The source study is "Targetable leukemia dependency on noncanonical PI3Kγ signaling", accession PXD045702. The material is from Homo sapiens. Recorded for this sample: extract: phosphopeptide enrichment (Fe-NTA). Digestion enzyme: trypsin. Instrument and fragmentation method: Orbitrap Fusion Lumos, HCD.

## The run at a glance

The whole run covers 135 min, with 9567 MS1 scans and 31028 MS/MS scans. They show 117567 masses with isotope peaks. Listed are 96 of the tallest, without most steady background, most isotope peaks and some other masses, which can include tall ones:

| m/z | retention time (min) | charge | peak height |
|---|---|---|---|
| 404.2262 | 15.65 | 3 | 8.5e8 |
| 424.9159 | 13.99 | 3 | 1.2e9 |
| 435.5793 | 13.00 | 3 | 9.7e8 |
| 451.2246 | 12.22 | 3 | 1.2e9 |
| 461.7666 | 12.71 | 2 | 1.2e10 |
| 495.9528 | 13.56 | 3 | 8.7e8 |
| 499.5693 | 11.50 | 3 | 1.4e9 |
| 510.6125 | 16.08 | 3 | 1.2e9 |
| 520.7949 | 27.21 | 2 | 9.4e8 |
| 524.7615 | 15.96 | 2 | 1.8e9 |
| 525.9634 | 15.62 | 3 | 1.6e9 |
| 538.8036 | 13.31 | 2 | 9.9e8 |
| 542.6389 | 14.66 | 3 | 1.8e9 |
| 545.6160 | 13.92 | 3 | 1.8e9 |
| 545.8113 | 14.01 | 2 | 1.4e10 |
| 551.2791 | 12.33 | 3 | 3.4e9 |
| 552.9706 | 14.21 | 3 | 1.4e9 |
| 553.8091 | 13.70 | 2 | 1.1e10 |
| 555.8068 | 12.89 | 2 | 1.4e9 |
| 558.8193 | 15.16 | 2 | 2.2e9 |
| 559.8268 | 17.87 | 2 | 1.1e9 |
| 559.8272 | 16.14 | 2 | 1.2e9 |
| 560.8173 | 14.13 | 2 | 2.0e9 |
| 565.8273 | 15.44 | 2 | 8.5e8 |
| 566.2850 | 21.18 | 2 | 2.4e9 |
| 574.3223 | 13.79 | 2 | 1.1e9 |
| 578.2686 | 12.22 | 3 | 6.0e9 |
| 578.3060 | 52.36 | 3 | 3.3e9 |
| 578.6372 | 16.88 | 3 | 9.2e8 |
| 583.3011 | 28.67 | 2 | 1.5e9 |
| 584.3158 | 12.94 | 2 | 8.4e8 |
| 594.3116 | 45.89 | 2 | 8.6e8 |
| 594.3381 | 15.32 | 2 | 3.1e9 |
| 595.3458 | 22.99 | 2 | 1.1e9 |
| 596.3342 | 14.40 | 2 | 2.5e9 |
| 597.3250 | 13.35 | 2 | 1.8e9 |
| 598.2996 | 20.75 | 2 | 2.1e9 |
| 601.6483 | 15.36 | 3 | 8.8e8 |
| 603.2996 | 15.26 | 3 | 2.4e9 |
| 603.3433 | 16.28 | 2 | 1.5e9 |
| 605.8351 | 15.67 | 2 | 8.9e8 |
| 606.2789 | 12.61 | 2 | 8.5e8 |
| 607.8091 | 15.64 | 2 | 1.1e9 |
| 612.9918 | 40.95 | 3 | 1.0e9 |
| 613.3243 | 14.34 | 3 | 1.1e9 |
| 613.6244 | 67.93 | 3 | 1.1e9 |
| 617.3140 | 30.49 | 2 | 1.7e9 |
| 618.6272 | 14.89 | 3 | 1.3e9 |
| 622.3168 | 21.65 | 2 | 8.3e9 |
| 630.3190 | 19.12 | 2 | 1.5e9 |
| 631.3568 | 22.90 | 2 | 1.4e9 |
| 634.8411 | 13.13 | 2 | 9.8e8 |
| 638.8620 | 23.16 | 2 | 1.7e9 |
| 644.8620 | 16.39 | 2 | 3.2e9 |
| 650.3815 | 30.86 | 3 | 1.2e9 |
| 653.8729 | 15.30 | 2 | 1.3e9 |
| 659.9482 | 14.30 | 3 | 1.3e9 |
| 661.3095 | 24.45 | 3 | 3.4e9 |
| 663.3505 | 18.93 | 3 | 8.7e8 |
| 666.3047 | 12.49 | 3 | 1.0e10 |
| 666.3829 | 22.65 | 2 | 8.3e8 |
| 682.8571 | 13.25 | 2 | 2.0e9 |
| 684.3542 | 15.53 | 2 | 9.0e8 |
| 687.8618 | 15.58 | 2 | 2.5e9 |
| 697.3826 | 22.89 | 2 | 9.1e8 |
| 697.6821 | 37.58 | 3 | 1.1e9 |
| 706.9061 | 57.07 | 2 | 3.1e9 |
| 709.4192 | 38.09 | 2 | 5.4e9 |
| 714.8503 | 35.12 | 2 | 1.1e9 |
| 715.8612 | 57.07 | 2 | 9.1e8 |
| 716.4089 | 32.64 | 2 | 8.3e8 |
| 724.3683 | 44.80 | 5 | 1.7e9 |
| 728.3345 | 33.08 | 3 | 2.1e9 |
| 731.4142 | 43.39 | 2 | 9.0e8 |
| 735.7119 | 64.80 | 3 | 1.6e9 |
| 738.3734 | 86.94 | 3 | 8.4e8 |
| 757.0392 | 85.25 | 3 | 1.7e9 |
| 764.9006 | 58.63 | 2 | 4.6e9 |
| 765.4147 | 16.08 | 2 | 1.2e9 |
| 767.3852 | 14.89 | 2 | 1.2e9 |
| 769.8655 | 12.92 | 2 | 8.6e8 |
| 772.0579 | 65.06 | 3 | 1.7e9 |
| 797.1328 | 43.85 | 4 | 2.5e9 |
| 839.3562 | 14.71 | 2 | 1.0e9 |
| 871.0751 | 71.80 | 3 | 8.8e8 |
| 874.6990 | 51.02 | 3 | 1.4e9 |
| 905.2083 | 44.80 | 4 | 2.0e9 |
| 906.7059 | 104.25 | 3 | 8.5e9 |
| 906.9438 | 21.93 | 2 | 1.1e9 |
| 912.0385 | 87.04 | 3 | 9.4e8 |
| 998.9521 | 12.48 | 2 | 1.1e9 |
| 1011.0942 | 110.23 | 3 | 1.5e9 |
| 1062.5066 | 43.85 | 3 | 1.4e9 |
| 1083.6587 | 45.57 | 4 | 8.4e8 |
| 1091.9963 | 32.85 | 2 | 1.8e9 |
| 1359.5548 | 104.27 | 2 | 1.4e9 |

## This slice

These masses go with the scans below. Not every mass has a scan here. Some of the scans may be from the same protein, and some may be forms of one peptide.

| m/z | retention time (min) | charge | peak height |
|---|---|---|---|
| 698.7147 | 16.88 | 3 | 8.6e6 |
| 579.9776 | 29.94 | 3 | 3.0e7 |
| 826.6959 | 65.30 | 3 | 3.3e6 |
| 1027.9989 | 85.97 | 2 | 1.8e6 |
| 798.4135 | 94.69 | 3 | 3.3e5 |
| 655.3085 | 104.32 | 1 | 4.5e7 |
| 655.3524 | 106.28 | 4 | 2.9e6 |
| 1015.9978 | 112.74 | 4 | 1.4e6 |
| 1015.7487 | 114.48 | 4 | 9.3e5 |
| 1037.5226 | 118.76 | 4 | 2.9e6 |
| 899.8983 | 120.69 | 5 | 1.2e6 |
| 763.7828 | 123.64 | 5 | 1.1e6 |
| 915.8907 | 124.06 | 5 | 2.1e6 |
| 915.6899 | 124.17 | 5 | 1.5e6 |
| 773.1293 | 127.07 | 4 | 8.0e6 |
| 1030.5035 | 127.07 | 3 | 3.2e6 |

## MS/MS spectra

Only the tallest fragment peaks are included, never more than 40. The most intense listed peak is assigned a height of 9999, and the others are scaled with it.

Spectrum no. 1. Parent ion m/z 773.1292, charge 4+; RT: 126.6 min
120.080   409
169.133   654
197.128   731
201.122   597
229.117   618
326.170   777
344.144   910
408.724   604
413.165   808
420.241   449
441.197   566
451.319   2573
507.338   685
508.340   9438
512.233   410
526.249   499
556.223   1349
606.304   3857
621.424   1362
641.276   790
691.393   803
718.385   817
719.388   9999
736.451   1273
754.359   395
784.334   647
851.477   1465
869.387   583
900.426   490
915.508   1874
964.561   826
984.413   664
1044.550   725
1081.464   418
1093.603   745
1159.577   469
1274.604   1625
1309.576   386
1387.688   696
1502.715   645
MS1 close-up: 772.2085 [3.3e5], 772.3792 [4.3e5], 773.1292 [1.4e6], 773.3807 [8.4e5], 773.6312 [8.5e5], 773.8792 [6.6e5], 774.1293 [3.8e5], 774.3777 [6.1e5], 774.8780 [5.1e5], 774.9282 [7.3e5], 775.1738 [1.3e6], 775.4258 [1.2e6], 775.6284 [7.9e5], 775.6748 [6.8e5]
Identified fragments:
- 169.133: PV-CO internal
- 197.128: PV internal
- 201.122: VE-CO internal
- 229.117: VE internal
- 326.170: PVE internal
- 344.144: VED internal
- 420.241: b1+
- 441.197: PVED internal
- 451.319: y1+
- 508.340: y2+
- 556.223: PVEDD internal
- 606.304: b3+
- 621.424: y3+
- 691.393: a4+
- 719.388: b4+
- 736.451: y4+
- 851.477: y5+
- 915.508: b6+
- 964.561: y6+
- 1044.550: b7+
- 1093.603: y7+
- 1159.577: b8+
- 1274.604: b9+
- 1387.688: b10+
- 1502.715: b11+
Top candidate: [TMTpro]-DGELPVEDDIDLS[Phospho]DVELDDLGK[TMTpro] (very high)
Source protein: Protein disulfide-isomerase A6 (PDIA6, Q15084)

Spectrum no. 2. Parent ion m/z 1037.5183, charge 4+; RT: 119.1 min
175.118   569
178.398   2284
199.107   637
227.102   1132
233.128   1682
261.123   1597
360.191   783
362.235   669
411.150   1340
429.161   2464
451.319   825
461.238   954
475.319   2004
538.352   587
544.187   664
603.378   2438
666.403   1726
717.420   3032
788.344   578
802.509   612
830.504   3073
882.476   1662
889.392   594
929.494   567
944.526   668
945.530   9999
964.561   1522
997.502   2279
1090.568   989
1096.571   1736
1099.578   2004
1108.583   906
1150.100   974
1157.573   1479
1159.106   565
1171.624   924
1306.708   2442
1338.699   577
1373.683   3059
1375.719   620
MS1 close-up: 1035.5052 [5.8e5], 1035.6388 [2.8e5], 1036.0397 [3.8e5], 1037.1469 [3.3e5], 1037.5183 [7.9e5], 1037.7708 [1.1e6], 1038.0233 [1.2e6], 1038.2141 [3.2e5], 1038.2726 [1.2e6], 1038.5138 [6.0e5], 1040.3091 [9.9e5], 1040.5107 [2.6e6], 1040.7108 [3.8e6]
Identified fragments:
- 175.118: y1+
- 199.107: TP internal
- 227.102: PE internal
- 233.128: PY-CO internal
- 261.123: PY internal
- 360.191: PYV internal
- 362.235: b1+
- 429.161: DPES internal
- 461.238: PYVT internal
- 475.319: b2+
- 603.378: b3+
- 666.403: y5+
- 717.420: b4+
- 802.509: a5+
- 830.504: b5+
- 882.476: y7+
- 945.530: b6+
- 997.502: y8+
- 1096.571: y9+
- 1108.583: y22-H3PO4++
- 1157.573: y22++
- 1159.106: y23-H3PO4++
- 1171.624: b8+
- 1306.708: y11+
- 1338.699: y26-H3PO4++
- 1373.683: b10+
- 1375.719: y12-H3PO4+
Top candidate: [TMTpro]-GIQNIDPESDPYVTPGSVLGGTATS[Phospho]PIVDTDHQLLR (moderate)
Source protein: Trinucleotide repeat-containing gene 6B protein (TNRC6B, Q9UPQ9), if the peptide is right

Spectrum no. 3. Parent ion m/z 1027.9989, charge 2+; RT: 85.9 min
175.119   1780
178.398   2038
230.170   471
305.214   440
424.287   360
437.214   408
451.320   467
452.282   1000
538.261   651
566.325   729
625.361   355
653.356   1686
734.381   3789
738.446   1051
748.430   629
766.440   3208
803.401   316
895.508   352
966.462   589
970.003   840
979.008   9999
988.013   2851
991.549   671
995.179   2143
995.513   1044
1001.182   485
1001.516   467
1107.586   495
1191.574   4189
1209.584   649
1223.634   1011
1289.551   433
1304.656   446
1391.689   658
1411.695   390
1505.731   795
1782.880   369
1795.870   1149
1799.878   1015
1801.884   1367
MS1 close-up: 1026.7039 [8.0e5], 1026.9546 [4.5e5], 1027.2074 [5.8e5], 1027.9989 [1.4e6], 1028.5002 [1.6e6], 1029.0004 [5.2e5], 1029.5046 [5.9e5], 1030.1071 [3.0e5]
Identified fragments:
- 175.119: y1+
- 305.214: cleaved tag
- 424.287: a1+
- 437.214: y3+
- 452.282: b1+
- 538.261: y4+
- 566.325: b2+
- 625.361: a3+
- 653.356: b3+
- 734.381: y6+
- 738.446: a4+
- 748.430: b4-H2O+
- 766.440: b4+
- 803.401: y7-H3PO4+
- 966.462: y8-H3PO4+
- 979.008: precursor-H3PO4++
- 991.549: b6+
- 1191.574: y10-H3PO4+
- 1223.634: b8-H3PO4+
- 1289.551: y10+
- 1304.656: y11-H3PO4+
- 1391.689: y12-H3PO4+
- 1505.731: y13-H3PO4+
Top candidate: [TMTpro]-FNSLPQYS[Phospho]PVTFDR (very high)
Source protein: HMG box transcription factor BBX (BBX, Q8WY36)

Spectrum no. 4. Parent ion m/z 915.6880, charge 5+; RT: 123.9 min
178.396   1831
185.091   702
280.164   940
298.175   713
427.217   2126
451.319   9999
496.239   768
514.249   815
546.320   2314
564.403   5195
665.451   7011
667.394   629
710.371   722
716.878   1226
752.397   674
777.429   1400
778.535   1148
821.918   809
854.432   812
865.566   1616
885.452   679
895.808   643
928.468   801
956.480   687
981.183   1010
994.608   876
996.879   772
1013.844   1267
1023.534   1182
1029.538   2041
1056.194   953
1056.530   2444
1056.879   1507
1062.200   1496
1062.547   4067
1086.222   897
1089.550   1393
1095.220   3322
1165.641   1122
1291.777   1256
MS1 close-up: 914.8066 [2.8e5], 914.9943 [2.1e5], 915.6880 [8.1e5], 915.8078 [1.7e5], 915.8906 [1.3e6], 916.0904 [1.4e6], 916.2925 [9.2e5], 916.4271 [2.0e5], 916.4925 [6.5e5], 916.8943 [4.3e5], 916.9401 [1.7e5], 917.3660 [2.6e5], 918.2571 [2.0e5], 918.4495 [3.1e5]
Identified fragments:
- 185.091: PS internal
- 280.164: PSL-H2O internal
- 298.175: PSL internal
- 427.217: PSLE internal
- 451.319: y1+
- 514.249: PSLES internal
- 546.320: b3-H3PO4+
- 564.403: y2+
- 665.451: y3+
- 716.878: b10++
- 752.397: b11++
- 778.535: y4+
- 854.432: b5+
- 865.566: y5+
- 885.452: b18+++
- 928.468: b19+++
- 994.608: y6+
- 1062.200: b23+++
- 1095.220: b24+++
- 1165.641: b16-H3PO4++
- 1291.777: y9+
Top candidate: [TMTpro]-TAS[Phospho]PLPLRPDAPVEK[TMTpro]S[Phospho]PEETATQVPSLESLTLK[TMTpro] (moderate); alternatively [TMTpro]-T[Phospho]ASPLPLRPDAPVEK[TMTpro]S[Phospho]PEETATQVPSLESLTLK[TMTpro] (very low)
Source protein: Chromodomain-helicase-DNA-binding protein 8 (CHD8, Q9HCK8)

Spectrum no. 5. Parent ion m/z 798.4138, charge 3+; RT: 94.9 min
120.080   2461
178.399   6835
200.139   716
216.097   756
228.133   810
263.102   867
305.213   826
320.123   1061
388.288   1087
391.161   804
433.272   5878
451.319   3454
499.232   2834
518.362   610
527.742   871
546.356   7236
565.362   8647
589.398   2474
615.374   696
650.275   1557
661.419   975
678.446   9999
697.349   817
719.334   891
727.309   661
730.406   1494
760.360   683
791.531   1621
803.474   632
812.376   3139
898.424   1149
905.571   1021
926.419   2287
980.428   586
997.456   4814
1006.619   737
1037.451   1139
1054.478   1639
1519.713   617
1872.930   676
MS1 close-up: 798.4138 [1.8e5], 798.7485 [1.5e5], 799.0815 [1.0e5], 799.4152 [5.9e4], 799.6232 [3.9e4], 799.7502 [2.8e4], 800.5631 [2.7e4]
Identified fragments:
- 120.080: imm F
- 200.139: NI-CO internal
- 216.097: TN internal
- 228.133: NI internal
- 263.102: FD internal
- 305.213: cleaved tag
- 320.123: GFD internal
- 391.161: AGFD internal
- 433.272: b1+
- 451.319: y1+
- 518.362: a2+
- 546.356: b2+
- 565.362: y2+
- 661.419: y3-NH3+
- 678.446: y3+
- 697.349: b3+
- 791.531: y4+
- 812.376: b4+
- 898.424: a5+
- 905.571: y5+
- 926.419: b5+
- 980.428: b6-NH3+
- 997.456: b6+
- 1006.619: y6+
- 1037.451: b7-NH3+
- 1054.478: b7+
Top candidate: [TMTpro]-QLC[Trioxidation]DNAGFDATNILNK[TMTpro] (high)
Source protein: T-complex protein 1 subunit eta (CCT7, Q99832)

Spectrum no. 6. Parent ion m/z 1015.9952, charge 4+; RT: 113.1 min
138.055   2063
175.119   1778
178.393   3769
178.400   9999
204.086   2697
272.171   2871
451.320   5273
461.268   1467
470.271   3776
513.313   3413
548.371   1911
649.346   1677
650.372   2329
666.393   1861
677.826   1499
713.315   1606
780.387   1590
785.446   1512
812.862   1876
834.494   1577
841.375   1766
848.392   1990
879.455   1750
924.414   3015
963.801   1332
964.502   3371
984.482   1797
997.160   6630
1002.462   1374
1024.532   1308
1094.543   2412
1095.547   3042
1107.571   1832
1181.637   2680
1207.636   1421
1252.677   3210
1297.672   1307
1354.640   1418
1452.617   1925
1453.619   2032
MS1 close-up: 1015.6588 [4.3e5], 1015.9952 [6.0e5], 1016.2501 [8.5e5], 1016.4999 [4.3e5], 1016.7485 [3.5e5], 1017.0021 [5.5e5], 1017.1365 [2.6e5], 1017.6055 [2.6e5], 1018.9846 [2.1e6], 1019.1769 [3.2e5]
Identified fragments:
- 175.119: y1+
- 272.171: y2+
- 470.271: y4+
- 649.346: b3+
- 666.393: y6+
- 780.387: b4+
- 879.455: b5+
- 1094.543: b8+
- 1095.547: b8+ isotope
- 1207.636: b9+
Top candidate: [TMTpro]-SQEMVTGGILGPGNHLLDSPSLTPGEYGDS[Phospho]PVPTPR via the M+1 peak (low); alternatively [TMTpro]-SQEMVTGGILGPGNHLLDS[Phospho]PSLTPGEYGDSPVPTPR via the M+1 peak (very low); alternatively [TMTpro]-SQEMVTGGILGPGNHLLDSPSLT[Phospho]PGEYGDSPVPTPR via the M+1 peak (very low); alternatively [TMTpro]-SQEMVTGGILGPGNHLLDSPS[Phospho]LTPGEYGDSPVPTPR via the M+1 peak (very low)
Source protein: Chromodomain-helicase-DNA-binding protein 8 (CHD8, Q9HCK8)

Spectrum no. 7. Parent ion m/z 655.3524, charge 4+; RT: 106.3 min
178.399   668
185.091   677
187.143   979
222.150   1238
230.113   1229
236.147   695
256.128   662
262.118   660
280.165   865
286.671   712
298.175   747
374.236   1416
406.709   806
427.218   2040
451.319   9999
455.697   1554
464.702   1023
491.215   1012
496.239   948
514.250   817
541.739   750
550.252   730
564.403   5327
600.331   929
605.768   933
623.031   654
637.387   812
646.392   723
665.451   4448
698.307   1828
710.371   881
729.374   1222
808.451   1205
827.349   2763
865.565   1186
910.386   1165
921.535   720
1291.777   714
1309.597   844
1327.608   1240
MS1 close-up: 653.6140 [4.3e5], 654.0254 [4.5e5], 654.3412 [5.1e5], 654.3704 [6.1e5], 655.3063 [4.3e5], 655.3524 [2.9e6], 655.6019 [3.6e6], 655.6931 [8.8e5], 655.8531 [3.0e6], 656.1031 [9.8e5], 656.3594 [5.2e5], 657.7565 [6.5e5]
Identified fragments:
- 185.091: PS internal
- 230.113: TQ internal
- 280.165: PSL-H2O internal
- 298.175: PSL internal
- 427.218: PSLE internal
- 451.319: y1+
- 514.250: PSLES internal
- 564.403: y2+
- 600.331: b3-H3PO4+
- 637.387: y9-H2O++
- 646.392: y9++
- 665.451: y3+
- 698.307: b3+
- 729.374: b4-H3PO4+
- 827.349: b4+
- 865.565: y5+
- 910.386: b5-H2O+
- 1291.777: y9+
- 1309.597: b9-H2O+
- 1327.608: b9+
Top candidate: [TMTpro]-S[Phospho]PEETATQVPSLESLTLK[TMTpro] (high)
Source protein: Chromodomain-helicase-DNA-binding protein 8 (CHD8, Q9HCK8)

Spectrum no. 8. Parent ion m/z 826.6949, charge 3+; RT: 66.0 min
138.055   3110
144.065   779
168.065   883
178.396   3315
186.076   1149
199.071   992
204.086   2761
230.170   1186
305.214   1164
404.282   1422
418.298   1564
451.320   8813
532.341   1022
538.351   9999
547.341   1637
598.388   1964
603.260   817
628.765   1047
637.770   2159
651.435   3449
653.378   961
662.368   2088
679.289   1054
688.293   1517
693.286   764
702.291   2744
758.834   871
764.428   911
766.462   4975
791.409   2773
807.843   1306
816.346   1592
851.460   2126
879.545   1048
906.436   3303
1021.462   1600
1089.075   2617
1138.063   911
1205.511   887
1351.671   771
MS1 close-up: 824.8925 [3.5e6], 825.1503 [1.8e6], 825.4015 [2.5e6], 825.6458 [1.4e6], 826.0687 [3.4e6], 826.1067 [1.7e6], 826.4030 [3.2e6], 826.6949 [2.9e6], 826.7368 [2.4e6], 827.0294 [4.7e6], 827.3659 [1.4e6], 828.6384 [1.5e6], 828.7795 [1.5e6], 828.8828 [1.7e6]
Identified fragments:
- 305.214: cleaved tag
- 418.298: b1+
- 451.320: y1+
- 538.351: y2+
- 547.341: b2+
- 651.435: y3+
- 662.368: b3+
- 766.462: y4+
- 791.409: b4+
- 879.545: y5+
- 906.436: b5+
- 1021.462: b6+
- 1205.511: b8-H3PO4+
Top candidate: [TMTpro]-LEDEDDS[Phospho]DS[Phospho]ELDLSK[TMTpro] (very high)
Source protein: Chromodomain-helicase-DNA-binding protein 8 (CHD8, Q9HCK8)

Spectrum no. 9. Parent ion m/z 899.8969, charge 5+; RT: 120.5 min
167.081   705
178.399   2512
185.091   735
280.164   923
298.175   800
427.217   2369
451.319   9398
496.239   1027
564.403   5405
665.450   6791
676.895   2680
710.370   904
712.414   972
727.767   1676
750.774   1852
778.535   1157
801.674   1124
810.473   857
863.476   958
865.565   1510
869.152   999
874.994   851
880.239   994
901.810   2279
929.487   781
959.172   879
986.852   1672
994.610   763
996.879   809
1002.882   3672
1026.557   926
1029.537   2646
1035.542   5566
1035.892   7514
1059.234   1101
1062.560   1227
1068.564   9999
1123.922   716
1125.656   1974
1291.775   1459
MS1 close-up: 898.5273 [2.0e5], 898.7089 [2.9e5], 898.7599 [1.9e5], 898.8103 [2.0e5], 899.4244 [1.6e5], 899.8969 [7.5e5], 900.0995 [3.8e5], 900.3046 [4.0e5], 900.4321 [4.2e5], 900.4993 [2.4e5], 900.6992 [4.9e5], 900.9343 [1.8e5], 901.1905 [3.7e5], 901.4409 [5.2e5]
Identified fragments:
- 167.081: SP-H2O internal
- 185.091: SP internal
- 280.164: SPL-H2O internal
- 298.175: SPL internal
- 427.217: PSLE internal
- 451.319: y1+
- 564.403: y2+
- 665.450: y3+
- 676.895: b10++
- 712.414: b11++
- 727.767: b15+++
- 778.535: y4+
- 810.473: b13++
- 865.565: y5+
- 874.994: b14++
- 901.810: b19+++
- 959.172: b21+++
- 994.610: y6+
- 1035.542: b23+++
- 1068.564: b24+++
- 1125.656: b16-H3PO4++
- 1291.775: y9+
Top candidate: [TMTpro]-TASPLPLRPDAPVEK[TMTpro]S[Phospho]PEETATQVPSLESLTLK[TMTpro] via the M+1 peak (high); alternatively [TMTpro]-TASPLPLRPDAPVEK[TMTpro]S[Phospho]PEETATQ[Deamidated]VPSLESLTLK[TMTpro] (very low); alternatively [TMTpro]-TASPLPLRPDAPVEK[TMTpro]SPEETAT[Phospho]QVPSLESLTLK[TMTpro] via the M+1 peak (very low)
Source protein: Chromodomain-helicase-DNA-binding protein 8 (CHD8, Q9HCK8)

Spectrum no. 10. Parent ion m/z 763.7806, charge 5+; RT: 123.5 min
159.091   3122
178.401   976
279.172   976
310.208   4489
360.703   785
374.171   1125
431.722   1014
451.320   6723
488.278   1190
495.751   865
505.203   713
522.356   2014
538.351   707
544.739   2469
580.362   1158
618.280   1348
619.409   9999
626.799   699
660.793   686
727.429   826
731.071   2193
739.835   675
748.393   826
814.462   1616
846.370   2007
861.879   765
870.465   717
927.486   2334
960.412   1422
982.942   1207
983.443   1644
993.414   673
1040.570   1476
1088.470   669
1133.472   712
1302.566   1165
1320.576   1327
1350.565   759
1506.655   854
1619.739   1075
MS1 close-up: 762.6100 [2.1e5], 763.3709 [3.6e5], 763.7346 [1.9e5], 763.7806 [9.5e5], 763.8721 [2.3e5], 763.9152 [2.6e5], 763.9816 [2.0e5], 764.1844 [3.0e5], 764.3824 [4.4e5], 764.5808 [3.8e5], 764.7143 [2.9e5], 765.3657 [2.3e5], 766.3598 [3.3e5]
Identified fragments:
- 159.091: imm W
- 310.208: y3++
- 451.320: y1+
- 488.278: b3-H3PO4+
- 505.203: NQFD internal
- 522.356: y2+
- 619.409: y3+
- 748.393: b5-H3PO4+
- 846.370: b5+
- 960.412: b6+
- 1088.470: b7+
- 1350.565: b9+
Top candidate: [TMTpro]-GGS[Phospho]PYNQFDIIPGDTLGGHTGPAGDSWLPAK[TMTpro] via the M+1 peak (high)
Source protein: Trinucleotide repeat-containing gene 6B protein (TNRC6B, Q9UPQ9)

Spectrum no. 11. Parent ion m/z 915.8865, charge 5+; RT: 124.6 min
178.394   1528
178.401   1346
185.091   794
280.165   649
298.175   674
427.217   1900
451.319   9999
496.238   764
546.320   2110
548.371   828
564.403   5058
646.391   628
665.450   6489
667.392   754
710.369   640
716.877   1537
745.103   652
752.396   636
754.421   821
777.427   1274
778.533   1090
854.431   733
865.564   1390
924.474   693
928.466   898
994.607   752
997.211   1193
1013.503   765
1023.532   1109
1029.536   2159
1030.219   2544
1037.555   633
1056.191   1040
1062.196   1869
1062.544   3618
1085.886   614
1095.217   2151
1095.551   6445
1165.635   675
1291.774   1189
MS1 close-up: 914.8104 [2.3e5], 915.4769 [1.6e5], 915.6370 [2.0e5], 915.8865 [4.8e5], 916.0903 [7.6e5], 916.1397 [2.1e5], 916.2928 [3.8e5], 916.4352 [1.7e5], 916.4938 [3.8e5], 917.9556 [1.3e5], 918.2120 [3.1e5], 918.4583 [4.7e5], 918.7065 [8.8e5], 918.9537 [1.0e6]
Identified fragments:
- 185.091: PS internal
- 280.165: PSL-H2O internal
- 298.175: PSL internal
- 427.217: PSLE internal
- 451.319: y1+
- 546.320: b3-H3PO4+
- 564.403: y2+
- 646.391: y9++
- 665.450: y3+
- 716.877: b10++
- 752.396: b11++
- 754.421: b15+++
- 778.533: y4+
- 854.431: b5+
- 865.564: y5+
- 928.466: b19+++
- 994.607: y6+
- 1062.196: b23+++
- 1095.217: b24+++
- 1095.551: b24+++ isotope
- 1165.635: b16-H3PO4++
- 1291.774: y9+
Top candidate: [TMTpro]-TAS[Phospho]PLPLRPDAPVEK[TMTpro]S[Phospho]PEETATQVPSLESLTLK[TMTpro] via the M+1 peak (moderate); alternatively [TMTpro]-T[Phospho]ASPLPLRPDAPVEK[TMTpro]S[Phospho]PEETATQVPSLESLTLK[TMTpro] via the M+1 peak (very low)
Source protein: Chromodomain-helicase-DNA-binding protein 8 (CHD8, Q9HCK8)

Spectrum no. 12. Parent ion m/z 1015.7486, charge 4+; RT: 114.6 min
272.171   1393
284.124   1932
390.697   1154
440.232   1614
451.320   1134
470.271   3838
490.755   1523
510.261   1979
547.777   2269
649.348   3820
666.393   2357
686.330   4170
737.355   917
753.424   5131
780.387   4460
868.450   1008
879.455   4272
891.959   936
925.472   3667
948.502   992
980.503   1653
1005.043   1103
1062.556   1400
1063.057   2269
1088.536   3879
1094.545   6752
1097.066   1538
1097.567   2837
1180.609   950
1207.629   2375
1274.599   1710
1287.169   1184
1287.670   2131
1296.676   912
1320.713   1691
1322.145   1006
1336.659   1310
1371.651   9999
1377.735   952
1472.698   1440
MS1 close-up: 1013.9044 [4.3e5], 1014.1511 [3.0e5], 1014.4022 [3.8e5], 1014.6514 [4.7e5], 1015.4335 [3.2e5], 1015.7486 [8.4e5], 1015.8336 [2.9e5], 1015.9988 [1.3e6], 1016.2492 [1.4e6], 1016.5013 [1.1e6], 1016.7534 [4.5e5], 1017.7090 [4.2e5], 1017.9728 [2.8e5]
Identified fragments:
- 272.171: y2+
- 284.124: PGE internal
- 470.271: y4+
- 649.348: b3+
- 666.393: y6+
- 686.330: y13++
- 753.424: y7+
- 780.387: b4+
- 868.450: y8+
- 879.455: b5+
- 891.959: b15++
- 925.472: y9+
- 948.502: b16++
- 980.503: b6+
- 1005.043: b17++
- 1062.556: b18++
- 1063.057: b18++ isotope
- 1088.536: y10+
- 1094.545: b8+
- 1097.066: b19-H3PO4++
- 1097.567: b19-H3PO4++ isotope
- 1207.629: b9+
- 1274.599: y12+
- 1320.713: b10+
- 1336.659: b23-NH3++
- 1371.651: y13+
- 1377.735: b11+
- 1472.698: y14+
Top candidate: [TMTpro]-SQEMVTGGILGPGNHLLDS[Phospho]PSLTPGEYGDSPVPTPR (high); alternatively [TMTpro]-SQEMVTGGILGPGNHLLDSPS[Phospho]LTPGEYGDSPVPTPR (very low)
Source protein: Chromodomain-helicase-DNA-binding protein 8 (CHD8, Q9HCK8)

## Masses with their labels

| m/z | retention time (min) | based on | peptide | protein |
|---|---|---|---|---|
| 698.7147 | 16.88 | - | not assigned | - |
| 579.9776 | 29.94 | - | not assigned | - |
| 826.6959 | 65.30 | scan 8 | [TMTpro]-LEDEDDS[Phospho]DS[Phospho]ELDLSK[TMTpro] | CHD8 |
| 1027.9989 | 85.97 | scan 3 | [TMTpro]-FNSLPQYS[Phospho]PVTFDR | BBX |
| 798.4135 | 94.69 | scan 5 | [TMTpro]-QLC[Trioxidation]DNAGFDATNILNK[TMTpro] | CCT7 |
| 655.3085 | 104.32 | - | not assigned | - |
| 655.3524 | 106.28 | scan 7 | [TMTpro]-S[Phospho]PEETATQVPSLESLTLK[TMTpro] | CHD8 |
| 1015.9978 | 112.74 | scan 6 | [TMTpro]-SQEMVTGGILGPGNHLLDSPSLTPGEYGDS[Phospho]PVPTPR via the M+1 peak (site uncertain) | CHD8 |
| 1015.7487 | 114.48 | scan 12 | [TMTpro]-SQEMVTGGILGPGNHLLDS[Phospho]PSLTPGEYGDSPVPTPR (site uncertain) | CHD8 |
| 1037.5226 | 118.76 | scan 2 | [TMTpro]-GIQNIDPESDPYVTPGSVLGGTATS[Phospho]PIVDTDHQLLR (uncertain) | TNRC6B, if the peptide is right |
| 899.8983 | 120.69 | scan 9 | [TMTpro]-TASPLPLRPDAPVEK[TMTpro]S[Phospho]PEETATQVPSLESLTLK[TMTpro] via the M+1 peak (modification uncertain) | CHD8 |
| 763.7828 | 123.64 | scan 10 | [TMTpro]-GGS[Phospho]PYNQFDIIPGDTLGGHTGPAGDSWLPAK[TMTpro] via the M+1 peak | TNRC6B |
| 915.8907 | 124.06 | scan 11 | [TMTpro]-TAS[Phospho]PLPLRPDAPVEK[TMTpro]S[Phospho]PEETATQVPSLESLTLK[TMTpro] via the M+1 peak (site uncertain) | CHD8 |
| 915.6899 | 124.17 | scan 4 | [TMTpro]-TAS[Phospho]PLPLRPDAPVEK[TMTpro]S[Phospho]PEETATQVPSLESLTLK[TMTpro] (site uncertain) | CHD8 |
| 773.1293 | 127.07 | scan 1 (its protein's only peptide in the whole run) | [TMTpro]-DGELPVEDDIDLS[Phospho]DVELDDLGK[TMTpro] | PDIA6 (rests on one peptide) |
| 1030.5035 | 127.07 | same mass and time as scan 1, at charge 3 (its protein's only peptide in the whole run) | [TMTpro]-DGELPVEDDIDLS[Phospho]DVELDDLGK[TMTpro] | PDIA6 (rests on one peptide) |

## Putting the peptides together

- Scans 4, 6, 7, 8, 9, 11 and 12: 4 peptides of Chromodomain-helicase-DNA-binding protein 8 (CHD8, Q9HCK8). These scans cover residues 1993-2025, 2063-2077 and 2182-2217 of its 2581 residues.